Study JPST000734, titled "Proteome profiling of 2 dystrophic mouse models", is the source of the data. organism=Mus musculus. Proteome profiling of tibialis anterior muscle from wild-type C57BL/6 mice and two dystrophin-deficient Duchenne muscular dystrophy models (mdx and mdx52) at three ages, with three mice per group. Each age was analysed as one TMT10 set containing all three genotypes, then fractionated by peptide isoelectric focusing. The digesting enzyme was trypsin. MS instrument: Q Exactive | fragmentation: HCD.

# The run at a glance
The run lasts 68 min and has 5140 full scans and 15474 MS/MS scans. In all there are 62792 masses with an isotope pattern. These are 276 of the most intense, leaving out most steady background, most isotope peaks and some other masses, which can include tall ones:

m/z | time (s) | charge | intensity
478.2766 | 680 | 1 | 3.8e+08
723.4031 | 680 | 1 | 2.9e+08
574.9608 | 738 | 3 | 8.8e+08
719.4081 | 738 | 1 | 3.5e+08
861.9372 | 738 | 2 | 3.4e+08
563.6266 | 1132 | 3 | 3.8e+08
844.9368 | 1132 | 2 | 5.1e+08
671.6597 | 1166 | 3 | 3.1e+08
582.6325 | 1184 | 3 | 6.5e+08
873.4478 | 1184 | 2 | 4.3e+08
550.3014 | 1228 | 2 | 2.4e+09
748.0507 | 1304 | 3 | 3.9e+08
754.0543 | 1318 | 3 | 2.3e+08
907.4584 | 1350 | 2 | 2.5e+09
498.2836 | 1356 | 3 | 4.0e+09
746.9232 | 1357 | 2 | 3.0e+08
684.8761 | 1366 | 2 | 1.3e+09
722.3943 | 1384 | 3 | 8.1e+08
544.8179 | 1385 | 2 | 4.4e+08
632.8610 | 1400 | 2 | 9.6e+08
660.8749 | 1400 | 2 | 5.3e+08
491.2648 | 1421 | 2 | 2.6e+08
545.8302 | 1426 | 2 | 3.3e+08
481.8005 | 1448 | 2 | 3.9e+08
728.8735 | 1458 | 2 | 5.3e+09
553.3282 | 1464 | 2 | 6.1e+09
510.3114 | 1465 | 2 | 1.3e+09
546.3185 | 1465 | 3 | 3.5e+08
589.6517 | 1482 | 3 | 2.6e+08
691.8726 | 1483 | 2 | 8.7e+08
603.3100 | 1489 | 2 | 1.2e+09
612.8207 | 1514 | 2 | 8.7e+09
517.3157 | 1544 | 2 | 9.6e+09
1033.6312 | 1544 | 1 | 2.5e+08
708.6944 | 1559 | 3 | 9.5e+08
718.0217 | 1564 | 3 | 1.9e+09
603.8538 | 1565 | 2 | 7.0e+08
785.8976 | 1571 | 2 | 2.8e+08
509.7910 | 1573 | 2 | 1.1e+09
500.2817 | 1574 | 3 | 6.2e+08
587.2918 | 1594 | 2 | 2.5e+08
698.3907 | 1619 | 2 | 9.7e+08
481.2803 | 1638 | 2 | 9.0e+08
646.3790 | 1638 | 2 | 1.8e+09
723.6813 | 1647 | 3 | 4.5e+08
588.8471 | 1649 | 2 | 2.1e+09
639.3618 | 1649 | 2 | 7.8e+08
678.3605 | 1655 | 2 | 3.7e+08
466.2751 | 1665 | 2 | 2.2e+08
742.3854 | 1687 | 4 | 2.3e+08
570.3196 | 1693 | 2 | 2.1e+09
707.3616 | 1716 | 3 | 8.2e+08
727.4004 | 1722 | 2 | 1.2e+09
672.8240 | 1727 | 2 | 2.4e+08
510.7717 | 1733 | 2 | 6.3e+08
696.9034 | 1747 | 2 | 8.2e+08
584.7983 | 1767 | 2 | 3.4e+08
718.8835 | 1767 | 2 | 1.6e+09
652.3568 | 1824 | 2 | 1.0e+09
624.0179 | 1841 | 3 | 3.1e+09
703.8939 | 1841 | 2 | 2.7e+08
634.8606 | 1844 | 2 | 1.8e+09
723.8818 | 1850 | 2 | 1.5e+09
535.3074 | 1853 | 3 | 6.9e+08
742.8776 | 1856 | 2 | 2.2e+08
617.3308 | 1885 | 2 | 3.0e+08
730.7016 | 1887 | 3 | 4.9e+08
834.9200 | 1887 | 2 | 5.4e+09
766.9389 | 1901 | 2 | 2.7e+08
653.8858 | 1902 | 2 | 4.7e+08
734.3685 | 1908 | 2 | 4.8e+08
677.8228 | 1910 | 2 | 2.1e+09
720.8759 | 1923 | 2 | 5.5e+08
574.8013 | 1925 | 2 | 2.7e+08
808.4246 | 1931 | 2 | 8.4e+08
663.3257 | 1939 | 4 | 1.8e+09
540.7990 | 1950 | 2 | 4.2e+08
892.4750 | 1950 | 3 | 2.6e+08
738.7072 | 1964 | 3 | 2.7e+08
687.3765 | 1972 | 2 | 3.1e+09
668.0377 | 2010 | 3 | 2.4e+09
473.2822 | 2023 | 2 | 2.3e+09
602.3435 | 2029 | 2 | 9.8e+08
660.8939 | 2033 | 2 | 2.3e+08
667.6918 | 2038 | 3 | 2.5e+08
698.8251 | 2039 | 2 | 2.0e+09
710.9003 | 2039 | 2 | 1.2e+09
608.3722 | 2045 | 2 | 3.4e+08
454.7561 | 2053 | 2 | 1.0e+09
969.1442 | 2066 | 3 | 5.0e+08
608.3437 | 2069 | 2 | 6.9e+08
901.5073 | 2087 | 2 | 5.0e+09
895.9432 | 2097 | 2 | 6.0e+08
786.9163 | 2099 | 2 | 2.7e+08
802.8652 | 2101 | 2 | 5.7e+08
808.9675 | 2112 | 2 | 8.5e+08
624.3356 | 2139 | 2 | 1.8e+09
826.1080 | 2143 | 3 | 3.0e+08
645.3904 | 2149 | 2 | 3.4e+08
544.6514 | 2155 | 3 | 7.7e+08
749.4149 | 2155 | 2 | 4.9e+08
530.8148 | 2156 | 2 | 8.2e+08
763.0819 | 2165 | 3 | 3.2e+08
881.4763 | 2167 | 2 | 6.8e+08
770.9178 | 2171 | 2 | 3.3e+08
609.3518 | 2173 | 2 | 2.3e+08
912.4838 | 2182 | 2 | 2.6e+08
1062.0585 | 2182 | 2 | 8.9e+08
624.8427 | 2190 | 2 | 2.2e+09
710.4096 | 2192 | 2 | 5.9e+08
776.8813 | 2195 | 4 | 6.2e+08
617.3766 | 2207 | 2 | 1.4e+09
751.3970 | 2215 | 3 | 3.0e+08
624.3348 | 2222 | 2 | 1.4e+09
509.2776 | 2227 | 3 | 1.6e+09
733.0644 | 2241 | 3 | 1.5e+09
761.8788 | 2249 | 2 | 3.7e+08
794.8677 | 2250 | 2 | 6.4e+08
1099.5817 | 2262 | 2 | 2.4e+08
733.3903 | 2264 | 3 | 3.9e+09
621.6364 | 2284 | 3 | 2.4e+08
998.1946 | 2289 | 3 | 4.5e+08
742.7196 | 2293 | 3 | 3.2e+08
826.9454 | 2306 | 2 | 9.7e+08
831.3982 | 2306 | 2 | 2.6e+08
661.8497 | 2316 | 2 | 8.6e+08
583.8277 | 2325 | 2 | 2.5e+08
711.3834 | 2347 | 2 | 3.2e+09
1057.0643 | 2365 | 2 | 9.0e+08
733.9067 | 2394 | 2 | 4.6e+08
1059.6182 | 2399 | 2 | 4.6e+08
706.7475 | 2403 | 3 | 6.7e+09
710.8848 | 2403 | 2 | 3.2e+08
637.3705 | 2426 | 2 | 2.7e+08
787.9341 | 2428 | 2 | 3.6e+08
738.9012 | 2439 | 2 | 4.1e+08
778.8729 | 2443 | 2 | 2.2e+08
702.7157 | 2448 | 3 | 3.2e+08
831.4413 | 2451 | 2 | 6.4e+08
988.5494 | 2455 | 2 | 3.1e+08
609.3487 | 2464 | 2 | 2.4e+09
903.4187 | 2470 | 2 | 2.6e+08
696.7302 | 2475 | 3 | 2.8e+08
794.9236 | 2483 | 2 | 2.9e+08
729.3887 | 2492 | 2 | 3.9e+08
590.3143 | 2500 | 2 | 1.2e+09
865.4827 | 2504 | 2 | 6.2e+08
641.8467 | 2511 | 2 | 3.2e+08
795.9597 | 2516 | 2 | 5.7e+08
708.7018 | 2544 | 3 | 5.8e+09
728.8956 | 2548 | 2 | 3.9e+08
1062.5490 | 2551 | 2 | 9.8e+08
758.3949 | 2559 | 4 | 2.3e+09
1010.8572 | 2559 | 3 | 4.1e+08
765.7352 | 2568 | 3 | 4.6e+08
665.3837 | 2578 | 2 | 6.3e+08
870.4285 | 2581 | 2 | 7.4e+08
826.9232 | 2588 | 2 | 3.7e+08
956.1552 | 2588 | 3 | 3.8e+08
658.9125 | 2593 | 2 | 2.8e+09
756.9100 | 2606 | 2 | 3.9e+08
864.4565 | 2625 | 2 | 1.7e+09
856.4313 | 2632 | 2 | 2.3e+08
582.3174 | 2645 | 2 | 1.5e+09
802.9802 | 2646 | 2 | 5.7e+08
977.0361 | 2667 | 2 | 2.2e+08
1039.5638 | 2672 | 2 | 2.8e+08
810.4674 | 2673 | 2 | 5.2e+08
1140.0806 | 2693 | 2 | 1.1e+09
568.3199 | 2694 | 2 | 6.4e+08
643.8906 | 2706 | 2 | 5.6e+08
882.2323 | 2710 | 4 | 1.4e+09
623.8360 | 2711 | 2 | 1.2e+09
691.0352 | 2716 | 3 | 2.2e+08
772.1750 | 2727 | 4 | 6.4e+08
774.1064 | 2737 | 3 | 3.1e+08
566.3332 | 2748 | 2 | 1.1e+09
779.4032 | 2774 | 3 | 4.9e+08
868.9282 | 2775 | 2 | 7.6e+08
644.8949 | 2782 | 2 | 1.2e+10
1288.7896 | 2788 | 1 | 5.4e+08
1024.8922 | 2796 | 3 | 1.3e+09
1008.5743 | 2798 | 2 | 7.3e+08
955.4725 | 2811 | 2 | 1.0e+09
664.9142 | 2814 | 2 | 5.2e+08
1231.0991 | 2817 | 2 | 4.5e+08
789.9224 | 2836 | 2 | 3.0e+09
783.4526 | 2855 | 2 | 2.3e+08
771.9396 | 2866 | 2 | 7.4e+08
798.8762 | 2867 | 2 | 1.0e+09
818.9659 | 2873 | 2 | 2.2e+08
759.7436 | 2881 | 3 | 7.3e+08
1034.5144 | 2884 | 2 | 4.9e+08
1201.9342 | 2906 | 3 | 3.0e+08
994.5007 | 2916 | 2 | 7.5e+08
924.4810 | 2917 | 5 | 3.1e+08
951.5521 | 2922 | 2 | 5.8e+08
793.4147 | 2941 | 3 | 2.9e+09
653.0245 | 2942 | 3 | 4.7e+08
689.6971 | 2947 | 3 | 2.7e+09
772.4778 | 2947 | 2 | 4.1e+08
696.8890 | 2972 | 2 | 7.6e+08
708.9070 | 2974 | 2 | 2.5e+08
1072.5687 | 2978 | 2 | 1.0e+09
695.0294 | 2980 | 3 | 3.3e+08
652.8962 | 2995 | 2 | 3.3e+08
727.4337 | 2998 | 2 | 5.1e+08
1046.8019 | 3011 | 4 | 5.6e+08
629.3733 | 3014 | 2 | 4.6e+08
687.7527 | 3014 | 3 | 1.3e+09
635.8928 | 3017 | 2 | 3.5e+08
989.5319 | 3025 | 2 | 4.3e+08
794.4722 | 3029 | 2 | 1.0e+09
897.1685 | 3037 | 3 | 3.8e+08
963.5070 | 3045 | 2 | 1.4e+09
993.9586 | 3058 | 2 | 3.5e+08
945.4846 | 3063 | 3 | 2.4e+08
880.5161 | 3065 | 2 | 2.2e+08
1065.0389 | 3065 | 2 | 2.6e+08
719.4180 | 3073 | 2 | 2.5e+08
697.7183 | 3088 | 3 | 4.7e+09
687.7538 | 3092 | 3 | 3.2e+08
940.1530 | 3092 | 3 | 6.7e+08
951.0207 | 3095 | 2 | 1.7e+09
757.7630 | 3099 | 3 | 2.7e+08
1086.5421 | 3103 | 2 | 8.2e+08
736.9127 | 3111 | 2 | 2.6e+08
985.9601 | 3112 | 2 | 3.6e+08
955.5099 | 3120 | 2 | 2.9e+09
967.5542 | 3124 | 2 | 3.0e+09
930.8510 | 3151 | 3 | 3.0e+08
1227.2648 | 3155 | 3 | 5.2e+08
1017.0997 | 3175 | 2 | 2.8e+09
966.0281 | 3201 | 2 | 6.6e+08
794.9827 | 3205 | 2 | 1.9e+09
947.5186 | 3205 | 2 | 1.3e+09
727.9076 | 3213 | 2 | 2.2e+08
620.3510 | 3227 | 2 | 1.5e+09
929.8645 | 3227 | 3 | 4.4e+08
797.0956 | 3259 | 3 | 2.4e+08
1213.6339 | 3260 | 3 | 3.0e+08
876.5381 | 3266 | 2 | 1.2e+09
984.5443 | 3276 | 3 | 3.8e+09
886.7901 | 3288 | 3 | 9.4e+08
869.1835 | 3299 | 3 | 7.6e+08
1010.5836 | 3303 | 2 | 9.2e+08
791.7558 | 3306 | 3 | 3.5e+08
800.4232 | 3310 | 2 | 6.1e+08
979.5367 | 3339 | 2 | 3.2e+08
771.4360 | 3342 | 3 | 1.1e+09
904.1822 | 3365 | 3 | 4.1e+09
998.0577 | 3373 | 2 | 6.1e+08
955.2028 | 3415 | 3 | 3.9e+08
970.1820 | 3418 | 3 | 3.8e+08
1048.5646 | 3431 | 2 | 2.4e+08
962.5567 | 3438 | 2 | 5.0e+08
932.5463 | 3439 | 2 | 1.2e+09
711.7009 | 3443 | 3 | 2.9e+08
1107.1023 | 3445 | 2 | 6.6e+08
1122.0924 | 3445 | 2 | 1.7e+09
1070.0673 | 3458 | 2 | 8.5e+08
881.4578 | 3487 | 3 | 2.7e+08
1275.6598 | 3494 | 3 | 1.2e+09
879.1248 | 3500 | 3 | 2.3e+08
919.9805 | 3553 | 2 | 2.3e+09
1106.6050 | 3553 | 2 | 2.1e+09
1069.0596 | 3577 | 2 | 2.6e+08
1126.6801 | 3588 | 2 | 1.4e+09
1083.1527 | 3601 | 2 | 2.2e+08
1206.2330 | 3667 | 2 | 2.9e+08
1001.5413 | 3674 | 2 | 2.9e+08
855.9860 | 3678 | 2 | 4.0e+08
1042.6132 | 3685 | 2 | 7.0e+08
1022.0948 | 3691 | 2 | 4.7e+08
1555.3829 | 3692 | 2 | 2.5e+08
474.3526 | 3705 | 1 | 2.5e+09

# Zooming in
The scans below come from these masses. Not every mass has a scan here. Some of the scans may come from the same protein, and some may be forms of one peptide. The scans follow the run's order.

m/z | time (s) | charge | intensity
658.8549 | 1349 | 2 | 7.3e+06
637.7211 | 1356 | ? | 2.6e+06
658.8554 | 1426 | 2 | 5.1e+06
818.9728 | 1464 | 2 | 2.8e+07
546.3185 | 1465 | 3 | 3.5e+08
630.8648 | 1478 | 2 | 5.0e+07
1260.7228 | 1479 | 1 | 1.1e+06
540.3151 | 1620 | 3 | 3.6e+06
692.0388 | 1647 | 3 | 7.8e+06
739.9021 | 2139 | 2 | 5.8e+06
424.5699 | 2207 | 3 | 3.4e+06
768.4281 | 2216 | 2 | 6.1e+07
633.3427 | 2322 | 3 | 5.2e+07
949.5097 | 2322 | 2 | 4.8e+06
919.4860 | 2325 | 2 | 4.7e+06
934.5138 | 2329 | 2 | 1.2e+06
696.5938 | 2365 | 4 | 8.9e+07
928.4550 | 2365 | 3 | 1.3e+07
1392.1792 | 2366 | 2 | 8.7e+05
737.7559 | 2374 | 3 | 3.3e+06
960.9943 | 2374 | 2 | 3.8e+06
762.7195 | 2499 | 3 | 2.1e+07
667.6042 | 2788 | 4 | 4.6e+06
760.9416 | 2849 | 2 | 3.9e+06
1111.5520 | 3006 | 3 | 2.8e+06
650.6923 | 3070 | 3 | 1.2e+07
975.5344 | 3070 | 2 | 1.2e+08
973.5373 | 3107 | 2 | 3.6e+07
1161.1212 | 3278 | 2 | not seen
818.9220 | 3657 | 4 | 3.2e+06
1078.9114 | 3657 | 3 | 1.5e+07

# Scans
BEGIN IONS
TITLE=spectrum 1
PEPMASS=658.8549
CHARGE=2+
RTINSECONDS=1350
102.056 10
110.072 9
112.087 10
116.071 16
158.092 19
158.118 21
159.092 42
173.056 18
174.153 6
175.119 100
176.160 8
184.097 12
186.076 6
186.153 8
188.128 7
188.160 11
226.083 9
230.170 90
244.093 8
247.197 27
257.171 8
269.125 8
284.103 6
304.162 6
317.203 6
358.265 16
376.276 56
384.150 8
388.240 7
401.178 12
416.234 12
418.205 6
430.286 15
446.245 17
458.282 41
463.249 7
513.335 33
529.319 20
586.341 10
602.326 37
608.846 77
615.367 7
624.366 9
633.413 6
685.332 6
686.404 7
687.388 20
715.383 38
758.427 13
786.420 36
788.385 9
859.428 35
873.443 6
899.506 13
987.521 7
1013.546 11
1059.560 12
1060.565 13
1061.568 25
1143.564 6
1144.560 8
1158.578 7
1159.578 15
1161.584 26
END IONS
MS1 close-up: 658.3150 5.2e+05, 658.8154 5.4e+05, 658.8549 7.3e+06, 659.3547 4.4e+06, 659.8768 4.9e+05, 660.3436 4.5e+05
Assignments:
175.12  y1
304.16  y2
418.21  y3
602.33  y5
788.39  y7
859.43  y8
458.28  b1
529.32  b2
586.34  b3
715.38  b4
786.42  b5
899.51  b6
1013.55  b7
158.09  y1-NH3
401.18  y3-NH3
430.29  a1
687.39  a4
758.43  a5
102.06  imm. E
112.09  imm. R-NH3
230.17  intact tag
Ranked matches:
1. [TMT6plex]-K[Succinyl]AGEALNER, probability 0.90
Protein: Nebulin (Neb, A0A571BF58)

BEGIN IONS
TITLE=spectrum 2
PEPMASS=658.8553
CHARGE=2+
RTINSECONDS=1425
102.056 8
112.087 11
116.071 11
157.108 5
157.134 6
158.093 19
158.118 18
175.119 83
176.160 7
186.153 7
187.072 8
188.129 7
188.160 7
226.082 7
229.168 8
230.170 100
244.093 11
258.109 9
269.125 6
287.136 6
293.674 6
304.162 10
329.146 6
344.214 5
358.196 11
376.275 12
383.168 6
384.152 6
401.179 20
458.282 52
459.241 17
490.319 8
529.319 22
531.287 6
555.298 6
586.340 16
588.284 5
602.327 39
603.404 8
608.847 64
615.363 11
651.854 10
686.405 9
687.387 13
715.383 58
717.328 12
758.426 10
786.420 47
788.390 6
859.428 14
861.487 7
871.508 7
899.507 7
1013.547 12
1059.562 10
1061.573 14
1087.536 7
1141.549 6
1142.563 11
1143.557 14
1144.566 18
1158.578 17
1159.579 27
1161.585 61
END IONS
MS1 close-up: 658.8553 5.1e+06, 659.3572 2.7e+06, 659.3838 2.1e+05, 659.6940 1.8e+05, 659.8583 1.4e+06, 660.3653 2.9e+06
The same precursor as scan 1. Recurring here: scan 1's b5, b6, b7, y1, y2, y5, y7 and y8.
Assignments:
175.12  y1
304.16  y2
531.29  y4
602.33  y5
788.39  y7
859.43  y8
458.28  b1
529.32  b2
586.34  b3
715.38  b4
358.20  b4^2+
786.42  b5
899.51  b6
1013.55  b7
157.11  y1-H2O
158.09  y1-NH3
287.14  y2-NH3
401.18  y3-NH3
687.39  a4
758.43  a5
871.51  a6
258.11  internal AGE
329.15  internal AGEA
102.06  imm. E
112.09  imm. R-NH3
230.17  intact tag
Ranked matches:
1. [TMT6plex]-K[Succinyl]AGEALNER, probability 0.90
Protein: Nebulin (Neb, A0A571BF58)

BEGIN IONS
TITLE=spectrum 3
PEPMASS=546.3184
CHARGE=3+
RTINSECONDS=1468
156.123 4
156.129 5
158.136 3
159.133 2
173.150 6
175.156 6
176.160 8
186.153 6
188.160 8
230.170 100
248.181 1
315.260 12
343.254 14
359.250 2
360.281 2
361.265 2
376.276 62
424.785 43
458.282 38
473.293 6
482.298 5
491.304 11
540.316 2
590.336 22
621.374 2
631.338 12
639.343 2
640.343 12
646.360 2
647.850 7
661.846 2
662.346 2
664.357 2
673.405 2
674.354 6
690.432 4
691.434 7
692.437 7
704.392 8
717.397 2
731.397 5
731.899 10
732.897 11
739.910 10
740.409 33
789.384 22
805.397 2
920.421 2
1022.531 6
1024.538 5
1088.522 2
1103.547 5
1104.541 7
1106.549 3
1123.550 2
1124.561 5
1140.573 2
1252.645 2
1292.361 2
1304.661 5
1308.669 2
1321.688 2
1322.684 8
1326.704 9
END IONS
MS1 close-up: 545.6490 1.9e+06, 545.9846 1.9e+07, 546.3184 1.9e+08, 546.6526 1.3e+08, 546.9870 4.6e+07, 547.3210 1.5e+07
Assignments:
376.28  y1
491.30  y2
424.79  y3^2+
482.30  y4^2+
590.34  y6^2+
647.85  y7^2+
343.25  b1
458.28  b2
674.35  b4
789.38  b5
631.34  b7^2+
359.25  y1-NH3
473.29  y2-H2O
315.26  a1
646.36  a4
540.32  p-H2O^3+
230.17  intact tag
Ranked matches:
1. [TMT6plex]-LDSEDK[TMT6plex]DK[TMT6plex], probability 0.99
Protein: Elongation factor 2 (Eef2, P58252)

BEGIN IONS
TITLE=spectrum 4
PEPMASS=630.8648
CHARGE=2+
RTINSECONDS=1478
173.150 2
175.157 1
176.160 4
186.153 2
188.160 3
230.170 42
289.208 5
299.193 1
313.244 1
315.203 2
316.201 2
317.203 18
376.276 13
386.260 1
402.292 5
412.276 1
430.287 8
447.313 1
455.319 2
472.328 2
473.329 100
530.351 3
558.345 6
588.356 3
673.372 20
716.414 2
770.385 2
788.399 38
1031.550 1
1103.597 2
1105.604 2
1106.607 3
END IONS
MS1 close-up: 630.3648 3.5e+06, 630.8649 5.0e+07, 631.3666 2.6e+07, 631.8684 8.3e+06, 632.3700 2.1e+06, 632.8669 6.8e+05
Assignments:
376.28  y1
473.33  y2
588.36  y3
317.20  b1
430.29  b2
558.35  b3
673.37  b4
788.40  b5
455.32  y2-H2O
412.28  b2-H2O
770.39  b5-H2O
289.21  a1
402.29  a2
530.35  a3
230.17  intact tag
Ranked matches:
1. [TMT6plex]-SLQDDPK[TMT6plex], probability 0.99
Protein: Nebulin (Neb, A0A571BF58)

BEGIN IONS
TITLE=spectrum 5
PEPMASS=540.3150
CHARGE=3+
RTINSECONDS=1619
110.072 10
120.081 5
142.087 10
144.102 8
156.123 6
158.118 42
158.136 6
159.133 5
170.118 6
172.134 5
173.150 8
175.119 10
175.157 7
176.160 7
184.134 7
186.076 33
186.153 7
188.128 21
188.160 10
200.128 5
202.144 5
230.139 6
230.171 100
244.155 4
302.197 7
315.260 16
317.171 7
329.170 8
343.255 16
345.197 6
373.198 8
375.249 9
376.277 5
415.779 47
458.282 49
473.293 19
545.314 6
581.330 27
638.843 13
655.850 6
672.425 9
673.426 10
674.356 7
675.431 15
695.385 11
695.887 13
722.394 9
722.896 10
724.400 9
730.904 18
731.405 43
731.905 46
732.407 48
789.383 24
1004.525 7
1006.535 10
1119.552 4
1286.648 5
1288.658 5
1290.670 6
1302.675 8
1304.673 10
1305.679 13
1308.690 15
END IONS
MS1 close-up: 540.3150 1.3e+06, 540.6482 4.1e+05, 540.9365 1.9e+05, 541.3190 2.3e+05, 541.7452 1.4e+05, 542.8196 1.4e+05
Relative to scan 3, the neutral mass is about 18.01 Da lighter. The peaks in common include scan 3's b1, b2, b4, b5 and y1. Shifted by that mass, divided by the ion's charge: scan 3's y2 to 473.29, y3^2+ to 415.78, y6^2+ to 581.33, y7^2+ to 638.84.
Assignments:
376.28  y1
473.29  y2
415.78  y3^2+
581.33  y6^2+
638.84  y7^2+
343.26  b1
458.28  b2
545.31  b3
674.36  b4
789.38  b5
315.26  a1
230.17  intact tag
Ranked matches:
1. [TMT6plex]-LDSEDK[TMT6plex]D[Dehydrated]K[TMT6plex], probability 0.90
Protein: Elongation factor 2 (Eef2, P58252)

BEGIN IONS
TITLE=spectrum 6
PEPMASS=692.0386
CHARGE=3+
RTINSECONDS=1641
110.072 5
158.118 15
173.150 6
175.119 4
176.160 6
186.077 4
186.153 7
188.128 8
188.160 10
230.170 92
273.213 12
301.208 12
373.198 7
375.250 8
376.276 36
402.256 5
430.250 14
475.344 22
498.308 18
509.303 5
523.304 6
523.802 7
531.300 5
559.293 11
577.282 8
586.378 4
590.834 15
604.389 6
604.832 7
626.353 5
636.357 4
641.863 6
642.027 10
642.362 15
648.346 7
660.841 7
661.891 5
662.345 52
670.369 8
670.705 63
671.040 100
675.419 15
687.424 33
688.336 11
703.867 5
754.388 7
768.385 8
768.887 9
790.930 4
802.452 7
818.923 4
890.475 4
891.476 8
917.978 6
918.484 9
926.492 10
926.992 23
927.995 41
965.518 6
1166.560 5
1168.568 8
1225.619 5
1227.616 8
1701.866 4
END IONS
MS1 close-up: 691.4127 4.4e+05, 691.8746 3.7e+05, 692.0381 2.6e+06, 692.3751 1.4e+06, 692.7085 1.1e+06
Assignments:
376.28  y1
475.34  y2
604.39  y3
301.21  b1
430.25  b2
559.29  b3
688.34  b4
523.30  b5^2+
604.83  b6^2+
662.35  b7^2+
586.38  y3-H2O
687.42  y4-CH4SO
802.45  y5-CH4SO
965.52  y6-CH4SO
273.21  a1
402.26  a2
531.30  a3
670.71  p-CH4SO^3+
636.36  internal K[TMT6plex]YD
230.17  intact tag
523.80  b5^2+ isotope
671.04  p-CH4SO^3+ isotope
Ranked matches:
1. [TMT6plex]-AEEEK[TMT6plex]YDM[Oxidation]EVK[TMT6plex], probability 0.99
Protein: Troponin I, fast skeletal muscle (Tnni2, P13412)

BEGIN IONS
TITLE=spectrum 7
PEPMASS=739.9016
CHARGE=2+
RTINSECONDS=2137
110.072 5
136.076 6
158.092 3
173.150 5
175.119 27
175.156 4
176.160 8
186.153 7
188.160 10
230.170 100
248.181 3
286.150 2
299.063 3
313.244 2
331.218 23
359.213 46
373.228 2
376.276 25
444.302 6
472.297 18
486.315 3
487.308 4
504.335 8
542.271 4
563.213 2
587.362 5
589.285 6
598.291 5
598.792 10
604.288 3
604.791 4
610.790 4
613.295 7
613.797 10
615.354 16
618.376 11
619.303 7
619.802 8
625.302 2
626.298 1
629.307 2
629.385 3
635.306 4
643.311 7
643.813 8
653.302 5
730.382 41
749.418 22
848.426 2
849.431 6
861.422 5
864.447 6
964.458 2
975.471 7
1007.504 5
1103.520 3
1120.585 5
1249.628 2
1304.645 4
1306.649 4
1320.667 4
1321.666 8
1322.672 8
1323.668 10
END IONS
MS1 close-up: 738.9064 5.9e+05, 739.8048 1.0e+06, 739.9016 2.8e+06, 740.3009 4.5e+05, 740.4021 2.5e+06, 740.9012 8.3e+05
Assignments:
376.28  y1
504.34  y2
618.38  y3
749.42  y4
864.45  y5
1007.50  y6
1120.59  y7
359.21  b1
472.30  b2
615.35  b3
730.38  b4
861.42  b5
975.47  b6
1103.52  b7
487.31  y2-NH3
331.22  a1
444.30  a2
587.36  a3
230.17  intact tag
Ranked matches:
1. [TMT6plex]-ELE[Methyl]DMNQK[TMT6plex], probability 0.90
Protein: Troponin I, fast skeletal muscle (Tnni2, P13412)

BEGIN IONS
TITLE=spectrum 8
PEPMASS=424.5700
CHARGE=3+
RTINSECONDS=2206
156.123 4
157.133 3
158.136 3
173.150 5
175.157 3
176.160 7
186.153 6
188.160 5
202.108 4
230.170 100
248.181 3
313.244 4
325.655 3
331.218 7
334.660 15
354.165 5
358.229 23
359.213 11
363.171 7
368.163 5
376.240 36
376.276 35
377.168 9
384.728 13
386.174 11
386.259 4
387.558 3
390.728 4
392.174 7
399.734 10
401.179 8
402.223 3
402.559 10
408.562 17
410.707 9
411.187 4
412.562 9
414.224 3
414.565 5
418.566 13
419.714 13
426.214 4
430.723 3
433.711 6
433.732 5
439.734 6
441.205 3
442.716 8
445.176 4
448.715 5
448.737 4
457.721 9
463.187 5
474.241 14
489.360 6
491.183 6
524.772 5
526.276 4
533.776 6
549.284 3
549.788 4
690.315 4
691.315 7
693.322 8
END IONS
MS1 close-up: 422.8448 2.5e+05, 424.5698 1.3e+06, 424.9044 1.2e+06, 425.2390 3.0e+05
Assignments: nothing assigned
Ranked matches: no peptide assigned

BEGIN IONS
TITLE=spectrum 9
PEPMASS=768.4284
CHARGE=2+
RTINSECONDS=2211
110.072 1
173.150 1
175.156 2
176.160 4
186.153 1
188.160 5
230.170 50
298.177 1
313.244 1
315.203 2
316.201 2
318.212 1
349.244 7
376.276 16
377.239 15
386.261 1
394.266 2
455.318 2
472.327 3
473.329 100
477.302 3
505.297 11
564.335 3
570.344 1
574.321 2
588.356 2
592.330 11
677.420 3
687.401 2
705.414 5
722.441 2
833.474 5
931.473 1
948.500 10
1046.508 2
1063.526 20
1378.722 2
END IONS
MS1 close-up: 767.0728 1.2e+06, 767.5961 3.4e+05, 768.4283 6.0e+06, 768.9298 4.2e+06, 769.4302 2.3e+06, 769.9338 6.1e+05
Relative to scan 4, the neutral mass is about 275.13 Da heavier. The peaks in common include that scan's y1, y2 and y3. Moved by the same mass: that scan's b1 to 592.33 (b3 here), b2 to 705.41 (b4 here), b3 to 833.47 (b5 here), b4 to 948.50 (b6 here), b5 to 1063.53 (b7 here).
Assignments:
376.28  y1
473.33  y2
588.36  y3
377.24  b1
505.30  b2
592.33  b3
705.41  b4
833.47  b5
948.50  b6
1063.53  b7
455.32  y2-H2O
570.34  y3-H2O
574.32  b3-H2O
687.40  b4-H2O
931.47  b6-NH3
1046.51  b7-NH3
349.24  a1
477.30  a2
564.34  a3
677.42  a4
230.17  intact tag
Ranked matches:
1. [TMT6plex]-FQSLQDDPK[TMT6plex], probability 0.99
Protein: Nebulin (Neb, A0A571BF58)

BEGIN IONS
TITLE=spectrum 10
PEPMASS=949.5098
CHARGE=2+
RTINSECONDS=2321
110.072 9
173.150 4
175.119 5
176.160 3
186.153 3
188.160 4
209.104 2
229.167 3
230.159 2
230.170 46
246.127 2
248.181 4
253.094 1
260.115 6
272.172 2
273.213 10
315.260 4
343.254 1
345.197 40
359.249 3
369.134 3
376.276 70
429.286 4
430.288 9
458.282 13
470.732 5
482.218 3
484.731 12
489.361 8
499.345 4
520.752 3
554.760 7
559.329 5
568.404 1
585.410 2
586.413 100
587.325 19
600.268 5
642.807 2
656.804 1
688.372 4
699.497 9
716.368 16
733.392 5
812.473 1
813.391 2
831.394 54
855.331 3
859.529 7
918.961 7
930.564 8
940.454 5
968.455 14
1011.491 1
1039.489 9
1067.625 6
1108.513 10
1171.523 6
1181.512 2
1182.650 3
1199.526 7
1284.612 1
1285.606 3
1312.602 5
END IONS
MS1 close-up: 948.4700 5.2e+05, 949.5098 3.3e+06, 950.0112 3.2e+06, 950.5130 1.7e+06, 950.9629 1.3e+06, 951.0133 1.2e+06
Assignments:
376.28  y1
489.36  y2
586.41  y3
699.50  y4
859.53  y5
930.56  y6
1067.63  y7
1182.65  y8
345.20  b1
458.28  b2
587.33  b3
716.37  b4
831.39  b5
968.46  b6
484.73  b6^2+
1039.49  b7
1199.53  b8
600.27  b8^2+
1312.60  b9
656.80  b9^2+
359.25  y1-NH3
568.40  y3-H2O
813.39  b5-H2O
1181.51  b8-H2O
430.29  a2
559.33  a3
688.37  a4
940.45  a6
1011.49  a7
1171.52  a8
1284.61  a9
209.10  internal HA
253.09  internal DH
369.13  internal HAC[Carbamidomethyl]
482.22  internal HAC[Carbamidomethyl]I
110.07  imm. H
230.17  intact tag
Ranked matches:
1. [TMT6plex]-DLEEDHAC[Carbamidomethyl]IPIK[TMT6plex], probability 0.99
Protein: Elongation factor 2 (Eef2, P58252)

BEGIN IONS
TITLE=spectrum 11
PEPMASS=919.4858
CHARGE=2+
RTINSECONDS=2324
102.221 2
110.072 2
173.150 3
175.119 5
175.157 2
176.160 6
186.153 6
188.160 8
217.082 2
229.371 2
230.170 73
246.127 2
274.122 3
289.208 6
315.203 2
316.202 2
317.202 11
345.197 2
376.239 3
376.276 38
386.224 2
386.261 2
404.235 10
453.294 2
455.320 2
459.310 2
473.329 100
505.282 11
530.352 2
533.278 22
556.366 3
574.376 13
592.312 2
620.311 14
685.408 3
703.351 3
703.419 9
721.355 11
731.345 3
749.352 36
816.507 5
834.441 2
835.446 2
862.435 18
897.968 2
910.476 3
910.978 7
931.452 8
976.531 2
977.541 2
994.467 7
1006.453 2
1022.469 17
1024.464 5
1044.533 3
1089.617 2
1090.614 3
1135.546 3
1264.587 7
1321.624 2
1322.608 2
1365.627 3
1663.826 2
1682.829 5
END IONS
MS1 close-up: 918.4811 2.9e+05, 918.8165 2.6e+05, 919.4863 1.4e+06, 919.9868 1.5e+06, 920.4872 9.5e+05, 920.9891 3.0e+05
Assignments:
376.28  y1
473.33  y2
574.38  y3
703.42  y4
816.51  y5
976.53  y6
1089.62  y7
317.20  b1
404.24  b2
533.28  b3
620.31  b4
749.35  b5
862.44  b6
1022.47  b7
1135.55  b8
1264.59  b9
455.32  y2-H2O
556.37  y3-H2O
685.41  y4-H2O
386.22  b2-H2O
731.35  b5-H2O
289.21  a1
376.24  a2
505.28  a3
592.31  a4
721.36  a5
834.44  a6
994.47  a7
910.48  p-H2O^2+
910.98  p-NH3^2+
217.08  internal SE
246.13  internal LC[Carbamidomethyl]-CO
274.12  internal LC[Carbamidomethyl]
230.17  intact tag
835.45  a6 isotope
977.54  y6 isotope
Ranked matches:
1. [TMT6plex]-SSESELC[Carbamidomethyl]IETPK[TMT6plex], probability 0.99
Protein: E3 ubiquitin-protein ligase HUWE1 (Huwe1, Q7TMY8)

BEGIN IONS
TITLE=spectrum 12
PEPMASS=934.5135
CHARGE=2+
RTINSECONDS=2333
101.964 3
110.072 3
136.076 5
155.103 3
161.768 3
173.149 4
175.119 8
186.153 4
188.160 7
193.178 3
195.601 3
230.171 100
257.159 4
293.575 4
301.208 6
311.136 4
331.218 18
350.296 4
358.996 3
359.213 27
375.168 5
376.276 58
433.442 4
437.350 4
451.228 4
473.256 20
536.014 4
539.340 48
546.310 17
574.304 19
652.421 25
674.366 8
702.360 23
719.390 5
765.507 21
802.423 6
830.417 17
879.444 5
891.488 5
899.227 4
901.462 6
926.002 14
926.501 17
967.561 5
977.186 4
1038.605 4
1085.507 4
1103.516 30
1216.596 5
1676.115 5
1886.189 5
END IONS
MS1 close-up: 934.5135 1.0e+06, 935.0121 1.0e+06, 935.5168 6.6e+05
Assignments:
376.28  y1
539.34  y2
652.42  y3
765.51  y4
967.56  y6
1038.61  y7
359.21  b1
473.26  b2
574.30  b3
702.36  b4
830.42  b5
901.46  b6
1103.52  b8
1216.60  b9
1085.51  b8-H2O
331.22  a1
546.31  a3
674.37  a4
802.42  a5
926.00  p-NH3^2+
136.08  imm. Y
230.17  intact tag
926.50  p-NH3^2+ isotope
Ranked matches:
1. [TMT6plex]-Q[Deamidated]NTQQASDILYK[TMT6plex], probability 0.98
Protein: Nebulin (Neb, A0A571BF58)

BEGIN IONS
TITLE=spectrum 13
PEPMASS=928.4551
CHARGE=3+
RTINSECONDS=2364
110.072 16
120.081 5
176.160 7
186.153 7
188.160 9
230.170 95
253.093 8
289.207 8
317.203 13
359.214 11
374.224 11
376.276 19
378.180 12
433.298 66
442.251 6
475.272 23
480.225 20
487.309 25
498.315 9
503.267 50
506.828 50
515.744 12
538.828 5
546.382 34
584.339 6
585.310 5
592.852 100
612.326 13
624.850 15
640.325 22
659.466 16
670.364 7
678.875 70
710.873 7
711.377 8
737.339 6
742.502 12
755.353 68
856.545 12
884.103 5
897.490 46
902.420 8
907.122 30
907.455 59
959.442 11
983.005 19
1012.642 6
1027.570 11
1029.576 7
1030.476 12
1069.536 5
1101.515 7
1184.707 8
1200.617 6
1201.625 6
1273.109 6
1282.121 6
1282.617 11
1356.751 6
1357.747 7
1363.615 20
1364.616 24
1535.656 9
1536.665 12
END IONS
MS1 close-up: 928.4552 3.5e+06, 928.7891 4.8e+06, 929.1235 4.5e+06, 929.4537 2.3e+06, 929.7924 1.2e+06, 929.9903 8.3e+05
Assignments:
376.28  y1
433.30  y2
546.38  y3
659.47  y4
538.83  y7^2+
624.85  y9^2+
710.87  y11^2+
317.20  b1
374.22  b2
503.27  b3
640.33  b4
755.35  b5
378.18  b5^2+
902.42  b6
959.44  b7
480.23  b7^2+
1030.48  b8
515.74  b8^2+
1101.52  b9
1363.62  b11
1535.66  b13
742.50  y5-CH4SO
856.55  y6-CH4SO
1012.64  y7-CH4SO
506.83  y7-CH4SO^2+
592.85  y9-CH4SO^2+
1356.75  y11-CH4SO
678.88  y11-CH4SO^2+
737.34  b5-H2O
289.21  a1
475.27  a3
907.12  p-CH4SO^3+
253.09  internal HD
110.07  imm. H
120.08  imm. F
230.17  intact tag
711.38  y11^2+ isotope
907.46  p-CH4SO^3+ isotope
1357.75  y11-CH4SO isotope
1364.62  b11 isotope
1536.67  b13 isotope
Ranked matches:
1. [TMT6plex]-SGEHDFGAAFDGDGDRNM[Oxidation]ILGK[TMT6plex], probability 0.99
Protein: Phosphoglucomutase-1 (Pgm1, Q9D0F9)

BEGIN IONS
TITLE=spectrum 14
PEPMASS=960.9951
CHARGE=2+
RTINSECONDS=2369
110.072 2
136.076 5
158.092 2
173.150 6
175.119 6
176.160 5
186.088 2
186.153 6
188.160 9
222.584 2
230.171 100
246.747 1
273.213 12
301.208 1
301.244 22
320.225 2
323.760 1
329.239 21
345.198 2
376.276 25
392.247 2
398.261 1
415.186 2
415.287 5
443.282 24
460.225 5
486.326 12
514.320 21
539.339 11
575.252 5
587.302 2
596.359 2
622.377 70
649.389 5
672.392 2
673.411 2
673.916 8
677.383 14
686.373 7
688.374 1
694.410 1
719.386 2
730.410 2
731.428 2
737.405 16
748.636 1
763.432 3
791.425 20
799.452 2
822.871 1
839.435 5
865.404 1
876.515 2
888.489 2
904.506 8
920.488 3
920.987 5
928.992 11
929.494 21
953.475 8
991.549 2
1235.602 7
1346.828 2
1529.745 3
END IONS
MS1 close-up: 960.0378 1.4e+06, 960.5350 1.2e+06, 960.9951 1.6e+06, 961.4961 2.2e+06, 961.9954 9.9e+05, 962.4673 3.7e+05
Assignments:
376.28  y1
539.34  y2
686.37  y3
329.24  b1
443.28  b2
514.32  b3
677.38  b4
791.43  b5
904.51  b6
991.55  b7
1235.60  b9
622.38  y3-CH4SO
737.41  y4-CH4SO
953.48  y6-CH4SO
301.24  a1
415.29  a2
486.33  a3
649.39  a4
763.43  a5
876.52  a6
928.99  p-CH4SO^2+
136.08  imm. Y
230.17  intact tag
929.49  p-CH4SO^2+ isotope
Ranked matches:
1. [TMT6plex]-VNAYNISEN[Deamidated]M[Oxidation]YK[TMT6plex], probability 0.90
Protein: Nebulin (Neb, A0A571BF58)

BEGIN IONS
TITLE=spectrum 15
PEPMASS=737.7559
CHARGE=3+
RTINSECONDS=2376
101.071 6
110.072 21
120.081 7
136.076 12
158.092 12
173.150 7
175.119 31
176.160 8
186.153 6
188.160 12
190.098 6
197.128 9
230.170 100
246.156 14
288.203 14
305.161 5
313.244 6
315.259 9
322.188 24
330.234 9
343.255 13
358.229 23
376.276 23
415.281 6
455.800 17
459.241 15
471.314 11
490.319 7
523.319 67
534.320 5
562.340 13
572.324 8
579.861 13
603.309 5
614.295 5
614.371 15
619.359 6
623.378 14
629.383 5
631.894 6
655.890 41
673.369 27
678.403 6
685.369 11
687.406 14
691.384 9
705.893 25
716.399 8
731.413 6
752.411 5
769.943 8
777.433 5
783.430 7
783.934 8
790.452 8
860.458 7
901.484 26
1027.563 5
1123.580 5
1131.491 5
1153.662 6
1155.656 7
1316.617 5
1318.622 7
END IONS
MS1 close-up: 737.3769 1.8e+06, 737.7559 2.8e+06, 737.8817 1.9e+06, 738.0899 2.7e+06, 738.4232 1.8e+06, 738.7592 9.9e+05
Assignments:
376.28  y1
562.34  y3
691.38  y4
790.45  y5
655.89  y7^2+
769.94  y9^2+
358.23  b1
471.31  b2
673.37  b4
901.48  b6
330.23  a1
101.07  imm. Q
136.08  imm. Y
230.17  intact tag
Ranked matches:
1. [TMT6plex]-QLSDLN[Deamidated]YK[TMT6plex]VEGEK[TMT6plex], probability 0.99
Protein: Nebulin (Neb, A0A571BF58)

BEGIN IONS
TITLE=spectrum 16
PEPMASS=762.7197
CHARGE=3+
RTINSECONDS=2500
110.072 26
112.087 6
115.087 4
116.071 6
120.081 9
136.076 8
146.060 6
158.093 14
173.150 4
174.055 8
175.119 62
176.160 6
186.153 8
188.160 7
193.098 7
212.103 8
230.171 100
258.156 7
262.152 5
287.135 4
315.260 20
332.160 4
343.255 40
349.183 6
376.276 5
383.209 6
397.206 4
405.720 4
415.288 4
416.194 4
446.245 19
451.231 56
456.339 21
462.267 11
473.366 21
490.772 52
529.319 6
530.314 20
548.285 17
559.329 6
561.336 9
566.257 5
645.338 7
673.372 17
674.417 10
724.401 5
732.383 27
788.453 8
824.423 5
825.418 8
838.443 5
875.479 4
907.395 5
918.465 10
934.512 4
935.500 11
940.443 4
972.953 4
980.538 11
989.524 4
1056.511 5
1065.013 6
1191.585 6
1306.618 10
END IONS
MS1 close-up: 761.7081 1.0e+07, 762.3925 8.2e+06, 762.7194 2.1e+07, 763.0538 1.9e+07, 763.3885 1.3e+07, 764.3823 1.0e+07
Assignments:
175.12  y1
451.23  y3
566.26  y4
980.54  y6
490.77  y6^2+
548.29  y7^2+
343.26  b1
456.34  b2
788.45  b4
875.48  b5
989.52  b6
1191.59  b8
1306.62  b9
918.47  b12^2+
1056.51  b14^2+
158.09  y1-NH3
287.14  y2-NH3
907.40  y13-NH3^2+
315.26  a1
332.16  internal LW[Dioxidation]
415.29  internal GK[TMT6plex]
530.31  internal DGK[TMT6plex]
645.34  internal DDGK[TMT6plex]
112.09  imm. R-NH3
120.08  imm. F
230.17  intact tag
Ranked matches:
1. [TMT6plex]-LLW[Dioxidation]NSNSDDGK[TMT6plex]DFER, probability 0.90
Protein: Ribosome-releasing factor 2, mitochondrial (Gfm2, Q8R2Q4)

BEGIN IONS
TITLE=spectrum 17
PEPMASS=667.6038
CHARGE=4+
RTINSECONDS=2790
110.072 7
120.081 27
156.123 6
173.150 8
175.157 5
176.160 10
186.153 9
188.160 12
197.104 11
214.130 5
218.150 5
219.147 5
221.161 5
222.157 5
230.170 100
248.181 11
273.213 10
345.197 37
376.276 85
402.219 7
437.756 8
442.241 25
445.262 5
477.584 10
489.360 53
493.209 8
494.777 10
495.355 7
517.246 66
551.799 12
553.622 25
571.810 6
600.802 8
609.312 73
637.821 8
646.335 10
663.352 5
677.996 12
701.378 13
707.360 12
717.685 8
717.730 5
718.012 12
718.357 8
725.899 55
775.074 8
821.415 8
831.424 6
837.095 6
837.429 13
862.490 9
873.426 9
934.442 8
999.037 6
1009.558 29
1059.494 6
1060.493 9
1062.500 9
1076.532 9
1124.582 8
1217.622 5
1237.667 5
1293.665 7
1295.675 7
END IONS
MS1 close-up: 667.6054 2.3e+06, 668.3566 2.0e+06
Assignments:
376.28  y1
489.36  y2
862.49  y5
1009.56  y6
1124.58  y7
1237.67  y8
725.90  y10^2+
717.73  y14^3+
775.07  y16^3+
345.20  b1
402.22  b2
517.25  b3
437.76  b4^2+
494.78  b5^2+
551.80  b6^2+
1217.62  b7
609.31  b7^2+
637.82  b8^2+
477.58  b9^3+
553.62  b11^3+
678.00  b14^3+
831.42  y12-H2O^2+
600.80  b7-NH3^2+
707.36  b9-NH3^2+
821.42  b11-NH3^2+
663.35  p-NH3^4+
214.13  internal GR
442.24  internal DGRI
701.38  internal DK[TMT6plex]NN
120.08  imm. F
230.17  intact tag
Ranked matches:
1. [TMT6plex]-DGDK[TMT6plex]NNDGRIDFD[Dehydrated]EFLK[TMT6plex], probability 0.75
2. [TMT6plex]-DGDK[TMT6plex]NNDGRIDFDE[Dehydrated]FLK[TMT6plex], probability 0.10
3. other, probability 0.15
Positional isomers that this scan does not fully resolve.
Protein: Troponin C, skeletal muscle (Tnnc2, P20801)

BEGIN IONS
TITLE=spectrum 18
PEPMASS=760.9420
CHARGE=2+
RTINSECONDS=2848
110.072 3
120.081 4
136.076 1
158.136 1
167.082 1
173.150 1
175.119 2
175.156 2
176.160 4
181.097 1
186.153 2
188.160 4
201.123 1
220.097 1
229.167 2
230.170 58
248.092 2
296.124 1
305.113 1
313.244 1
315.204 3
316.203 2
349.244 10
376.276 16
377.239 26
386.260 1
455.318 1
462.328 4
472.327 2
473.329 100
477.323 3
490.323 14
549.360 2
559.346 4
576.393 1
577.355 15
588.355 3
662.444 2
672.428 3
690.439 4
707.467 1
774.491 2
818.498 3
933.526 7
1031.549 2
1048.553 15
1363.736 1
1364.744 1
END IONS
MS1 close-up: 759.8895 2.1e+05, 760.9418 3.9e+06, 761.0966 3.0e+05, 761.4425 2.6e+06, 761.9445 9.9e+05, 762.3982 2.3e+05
Compared with scan 4, the neutral mass is about 260.15 Da heavier. Recurring here: that scan's y1, y2 and y3. Shifted by that mass: that scan's b1 to 577.36 (b3 here), b2 to 690.44 (b4 here), b3 to 818.50 (b5 here), b4 to 933.53 (b6 here), b5 to 1048.55 (b7 here).
Assignments:
376.28  y1
473.33  y2
588.36  y3
1031.55  y7
377.24  b1
490.32  b2
577.36  b3
690.44  b4
818.50  b5
933.53  b6
1048.55  b7
455.32  y2-H2O
559.35  b3-H2O
672.43  b4-H2O
349.24  a1
462.33  a2
549.36  a3
662.44  a4
201.12  internal LS
120.08  imm. F
230.17  intact tag
Ranked matches:
1. [TMT6plex]-FLSLQDDPK[TMT6plex], probability 0.99
Protein: Nebulin (Neb, A0A571BF58)

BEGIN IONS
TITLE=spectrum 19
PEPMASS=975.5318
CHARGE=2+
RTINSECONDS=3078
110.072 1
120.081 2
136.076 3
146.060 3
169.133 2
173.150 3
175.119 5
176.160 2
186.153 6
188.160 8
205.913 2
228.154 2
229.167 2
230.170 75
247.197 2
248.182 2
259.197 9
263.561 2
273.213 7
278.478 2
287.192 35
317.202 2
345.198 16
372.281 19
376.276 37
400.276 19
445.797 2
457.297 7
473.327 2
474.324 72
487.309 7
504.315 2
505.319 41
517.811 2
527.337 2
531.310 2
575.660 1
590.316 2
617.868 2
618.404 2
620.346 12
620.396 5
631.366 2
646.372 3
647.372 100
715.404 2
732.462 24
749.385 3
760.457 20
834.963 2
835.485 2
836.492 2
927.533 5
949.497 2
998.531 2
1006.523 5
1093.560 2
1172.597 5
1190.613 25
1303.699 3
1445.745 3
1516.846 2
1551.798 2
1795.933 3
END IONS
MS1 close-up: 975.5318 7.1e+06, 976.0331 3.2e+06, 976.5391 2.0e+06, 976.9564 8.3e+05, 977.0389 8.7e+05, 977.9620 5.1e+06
Assignments:
376.28  y1
505.32  y2
620.35  y3
749.39  y4
949.50  y6
1006.52  y7
1093.56  y8
1190.61  y9
1303.70  y10
287.19  b1
400.28  b2
457.30  b3
647.37  b4
760.46  b5
1445.75  b12
487.31  y2-H2O
1172.60  y9-H2O
259.20  a1
372.28  a2
732.46  a5
230.17  intact tag
Ranked matches:
1. [TMT6plex]-GIGW[Trp->Kynurenin]IPSGSLEDEK[TMT6plex], probability 0.90
Protein: Nebulin (Neb, A0A571BF58)

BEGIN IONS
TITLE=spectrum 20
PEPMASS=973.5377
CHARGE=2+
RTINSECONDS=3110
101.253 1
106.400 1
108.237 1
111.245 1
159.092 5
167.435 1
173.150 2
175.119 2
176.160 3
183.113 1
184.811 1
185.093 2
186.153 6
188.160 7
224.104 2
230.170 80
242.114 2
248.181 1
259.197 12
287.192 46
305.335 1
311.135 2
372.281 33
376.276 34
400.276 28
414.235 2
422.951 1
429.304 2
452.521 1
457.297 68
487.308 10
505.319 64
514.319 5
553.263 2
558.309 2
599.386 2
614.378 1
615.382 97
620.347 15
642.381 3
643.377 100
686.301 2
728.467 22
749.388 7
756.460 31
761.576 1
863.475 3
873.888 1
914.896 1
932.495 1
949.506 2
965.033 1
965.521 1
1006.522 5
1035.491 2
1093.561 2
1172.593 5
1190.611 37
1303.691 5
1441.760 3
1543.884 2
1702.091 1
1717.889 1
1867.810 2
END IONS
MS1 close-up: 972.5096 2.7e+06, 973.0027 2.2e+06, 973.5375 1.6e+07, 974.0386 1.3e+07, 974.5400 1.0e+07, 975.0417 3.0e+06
Compared with scan 19, this peptide measures about 3.99 Da lighter. Shared peaks include that scan's y2, y3, y4, y6, y7, y8, y9 and y10. Shifted by that mass: that scan's b4 to 643.38, b5 to 756.46, b12 to 1441.76.
Assignments:
376.28  y1
505.32  y2
620.35  y3
749.39  y4
949.51  y6
1006.52  y7
1093.56  y8
1190.61  y9
1303.69  y10
287.19  b1
400.28  b2
457.30  b3
643.38  b4
756.46  b5
1441.76  b12
487.31  y2-H2O
1172.59  y9-H2O
259.20  a1
372.28  a2
429.30  a3
615.38  a4
728.47  a5
185.09  internal PS
224.10  internal PSG-H2O
242.11  internal PSG
159.09  imm. W
230.17  intact tag
Ranked matches:
1. [TMT6plex]-GIGWIPSGSLEDEK[TMT6plex], probability 0.99
Protein: Nebulin (Neb, A0A571BF58)

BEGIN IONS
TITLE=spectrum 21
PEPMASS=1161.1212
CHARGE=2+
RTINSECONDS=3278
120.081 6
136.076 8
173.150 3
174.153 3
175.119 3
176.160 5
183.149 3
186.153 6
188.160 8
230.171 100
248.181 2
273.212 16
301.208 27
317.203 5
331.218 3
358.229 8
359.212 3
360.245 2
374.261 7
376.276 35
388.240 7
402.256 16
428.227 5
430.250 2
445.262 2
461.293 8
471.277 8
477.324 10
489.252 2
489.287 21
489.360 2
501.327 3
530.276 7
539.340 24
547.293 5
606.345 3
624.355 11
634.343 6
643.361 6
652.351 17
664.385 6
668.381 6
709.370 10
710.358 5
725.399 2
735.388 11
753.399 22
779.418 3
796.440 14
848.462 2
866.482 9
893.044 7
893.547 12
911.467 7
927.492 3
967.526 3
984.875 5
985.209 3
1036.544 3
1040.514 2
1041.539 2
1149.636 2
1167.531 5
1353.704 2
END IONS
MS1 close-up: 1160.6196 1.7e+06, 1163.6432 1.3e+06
Assignments: nothing assigned
Ranked matches: none found

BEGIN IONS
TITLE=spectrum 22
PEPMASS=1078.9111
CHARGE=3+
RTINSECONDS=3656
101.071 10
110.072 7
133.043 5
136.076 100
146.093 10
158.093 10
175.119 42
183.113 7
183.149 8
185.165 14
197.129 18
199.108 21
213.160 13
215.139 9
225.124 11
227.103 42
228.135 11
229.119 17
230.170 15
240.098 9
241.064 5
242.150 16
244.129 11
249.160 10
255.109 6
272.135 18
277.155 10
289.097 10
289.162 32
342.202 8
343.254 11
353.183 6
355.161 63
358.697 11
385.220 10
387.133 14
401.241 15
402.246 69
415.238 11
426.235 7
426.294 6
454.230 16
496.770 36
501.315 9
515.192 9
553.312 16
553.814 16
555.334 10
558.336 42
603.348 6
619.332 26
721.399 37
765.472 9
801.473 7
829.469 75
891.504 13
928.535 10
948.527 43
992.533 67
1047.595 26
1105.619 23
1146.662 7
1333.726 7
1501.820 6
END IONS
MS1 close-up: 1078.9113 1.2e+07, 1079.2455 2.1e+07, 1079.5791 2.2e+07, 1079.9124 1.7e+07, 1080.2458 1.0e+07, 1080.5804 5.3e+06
Assignments:
175.12  y1
289.16  y2
402.25  y3
501.32  y4
558.34  y5
721.40  y6
891.50  y8
948.53  y9
1047.60  y10
1146.66  y11
343.25  b1
619.33  b3
829.47  b5
992.53  b6
1105.62  b7
1333.73  b9
158.09  y1-NH3
272.14  y2-NH3
385.22  y3-NH3
426.29  b2-CH4SO
555.33  b3-CH4SO
765.47  b5-CH4SO
928.54  b6-CH4SO
801.47  a5
185.17  internal LV-CO
199.11  internal EP-CO
213.16  internal LV
227.10  internal EP
228.14  internal QV
229.12  internal VE
242.15  internal IQ
249.16  internal IY-CO
277.16  internal IY
289.10  internal QC[Carbamidomethyl]
342.20  internal LVE
355.16  internal PEQ
387.13  internal C[Carbamidomethyl]PE
454.23  internal PEQV
515.19  internal QC[Carbamidomethyl]PE
101.07  imm. Q
133.04  imm. C(cam)
136.08  imm. Y
230.17  intact tag
Ranked matches:
1. [TMT6plex]-LM[Oxidation]EPIYLVEIQC[Carbamidomethyl]PEQVVGGIYGVLNR, probability 0.99
Protein: Elongation factor 2 (Eef2, P58252)

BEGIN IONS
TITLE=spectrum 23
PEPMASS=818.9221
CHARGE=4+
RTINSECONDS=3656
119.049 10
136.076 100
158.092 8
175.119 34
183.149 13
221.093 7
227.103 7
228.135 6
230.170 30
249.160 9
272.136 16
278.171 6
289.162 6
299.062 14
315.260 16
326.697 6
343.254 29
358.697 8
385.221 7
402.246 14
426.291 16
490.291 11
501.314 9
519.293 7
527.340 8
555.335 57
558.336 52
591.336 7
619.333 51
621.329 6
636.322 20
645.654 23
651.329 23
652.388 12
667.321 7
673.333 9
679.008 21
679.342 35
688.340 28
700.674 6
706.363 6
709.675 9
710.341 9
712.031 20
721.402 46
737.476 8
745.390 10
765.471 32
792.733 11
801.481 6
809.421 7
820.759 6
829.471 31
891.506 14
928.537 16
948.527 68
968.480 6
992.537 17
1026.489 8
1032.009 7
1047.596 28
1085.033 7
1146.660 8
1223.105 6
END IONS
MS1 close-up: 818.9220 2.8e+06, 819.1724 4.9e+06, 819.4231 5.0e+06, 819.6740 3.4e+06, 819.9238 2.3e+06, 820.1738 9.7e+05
Compared with scan 22, the neutral mass is about 37.95 Da heavier. The peaks in common include that scan's y3, y4, y5, y6, y8, y9, y10 and y11.
Assignments:
175.12  y1
289.16  y2
402.25  y3
501.31  y4
558.34  y5
721.40  y6
891.51  y8
948.53  y9
1047.60  y10
1146.66  y11
343.25  b1
490.29  b2
619.33  b3
829.47  b5
992.54  b6
158.09  y1-NH3
272.14  y2-NH3
385.22  y3-NH3
1026.49  y18-NH3^2+
426.29  b2-CH4SO
555.34  b3-CH4SO
652.39  b4-CH4SO
765.47  b5-CH4SO
928.54  b6-CH4SO
315.26  a1
591.34  a3
801.48  a5
221.09  internal YG
227.10  internal EP
228.14  internal QV
136.08  imm. Y
230.17  intact tag
Ranked matches:
1. [TMT6plex]-LM[Oxidation]EPIYLVEIQC[Carbamidomethyl]PEQVVGGIYGVLNR with a calcium ion in place of two protons (+37.947 Da); the site is not settled, probability 0.90
Protein: Elongation factor 2 (Eef2, P58252)

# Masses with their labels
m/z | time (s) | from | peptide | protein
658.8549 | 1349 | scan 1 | [TMT6plex]-K[Succinyl]AGEALNER | Neb
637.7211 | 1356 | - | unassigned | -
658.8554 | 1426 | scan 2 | [TMT6plex]-K[Succinyl]AGEALNER | Neb
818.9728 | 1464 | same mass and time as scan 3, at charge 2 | [TMT6plex]-LDSEDK[TMT6plex]DK[TMT6plex] | Eef2
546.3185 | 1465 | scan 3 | [TMT6plex]-LDSEDK[TMT6plex]DK[TMT6plex] | Eef2
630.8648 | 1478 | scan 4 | [TMT6plex]-SLQDDPK[TMT6plex] | Neb
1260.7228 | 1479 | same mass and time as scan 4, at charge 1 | [TMT6plex]-SLQDDPK[TMT6plex] | Neb
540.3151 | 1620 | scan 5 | [TMT6plex]-LDSEDK[TMT6plex]D[Dehydrated]K[TMT6plex] | Eef2
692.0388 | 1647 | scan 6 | [TMT6plex]-AEEEK[TMT6plex]YDM[Oxidation]EVK[TMT6plex] | Tnni2
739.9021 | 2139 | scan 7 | [TMT6plex]-ELE[Methyl]DMNQK[TMT6plex] | Tnni2
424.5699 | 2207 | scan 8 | unassigned | -
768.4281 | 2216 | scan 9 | [TMT6plex]-FQSLQDDPK[TMT6plex] | Neb
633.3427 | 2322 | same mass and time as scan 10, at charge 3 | [TMT6plex]-DLEEDHAC[Carbamidomethyl]IPIK[TMT6plex] | Eef2
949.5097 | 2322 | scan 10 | [TMT6plex]-DLEEDHAC[Carbamidomethyl]IPIK[TMT6plex] | Eef2
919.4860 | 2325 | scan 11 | [TMT6plex]-SSESELC[Carbamidomethyl]IETPK[TMT6plex] | Huwe1
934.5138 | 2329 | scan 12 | [TMT6plex]-Q[Deamidated]NTQQASDILYK[TMT6plex] | Neb
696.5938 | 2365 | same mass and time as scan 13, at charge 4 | [TMT6plex]-SGEHDFGAAFDGDGDRNM[Oxidation]ILGK[TMT6plex] | Pgm1
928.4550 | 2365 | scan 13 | [TMT6plex]-SGEHDFGAAFDGDGDRNM[Oxidation]ILGK[TMT6plex] | Pgm1
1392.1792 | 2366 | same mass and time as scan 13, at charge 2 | [TMT6plex]-SGEHDFGAAFDGDGDRNM[Oxidation]ILGK[TMT6plex] | Pgm1
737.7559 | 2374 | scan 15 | [TMT6plex]-QLSDLN[Deamidated]YK[TMT6plex]VEGEK[TMT6plex] | Neb
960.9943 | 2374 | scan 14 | [TMT6plex]-VNAYNISEN[Deamidated]M[Oxidation]YK[TMT6plex] | Neb
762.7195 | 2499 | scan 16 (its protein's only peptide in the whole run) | [TMT6plex]-LLW[Dioxidation]NSNSDDGK[TMT6plex]DFER | Gfm2 (rests on one peptide)
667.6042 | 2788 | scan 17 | [TMT6plex]-DGDK[TMT6plex]NNDGRIDFD[Dehydrated]EFLK[TMT6plex] (site uncertain) | Tnnc2
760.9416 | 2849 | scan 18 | [TMT6plex]-FLSLQDDPK[TMT6plex] | Neb
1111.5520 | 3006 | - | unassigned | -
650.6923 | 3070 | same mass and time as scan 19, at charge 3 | [TMT6plex]-GIGW[Trp->Kynurenin]IPSGSLEDEK[TMT6plex] | Neb
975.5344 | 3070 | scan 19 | [TMT6plex]-GIGW[Trp->Kynurenin]IPSGSLEDEK[TMT6plex] | Neb
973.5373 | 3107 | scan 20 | [TMT6plex]-GIGWIPSGSLEDEK[TMT6plex] | Neb
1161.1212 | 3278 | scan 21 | unassigned | -
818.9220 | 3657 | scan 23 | [TMT6plex]-LM[Oxidation]EPIYLVEIQC[Carbamidomethyl]PEQVVGGIYGVLNR with a calcium ion in place of two protons (+37.947 Da); the site is not settled | Eef2
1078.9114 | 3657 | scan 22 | [TMT6plex]-LM[Oxidation]EPIYLVEIQC[Carbamidomethyl]PEQVVGGIYGVLNR | Eef2

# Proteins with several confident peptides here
- Scans 1, 2, 4, 9, 12, 14, 15, 18, 19 and 20: 8 peptides of Nebulin (Neb, A0A571BF58). These scans cover residues 1037-1048, 1097-1105, 1246-1257, 1457-1465, 1494-1506, 1585-1593 and 2659-2672 of its 7523 residues.
- Scans 3, 5, 10, 22 and 23: 3 peptides of Elongation factor 2 (Eef2, P58252). These scans cover residues 323-330, 560-571 and 740-765 of its 858 residues.
- Scans 6 and 7: 2 peptides of Troponin I, fast skeletal muscle (Tnni2, P13412). These scans cover residues 75-85 and 92-99 of its 182 residues.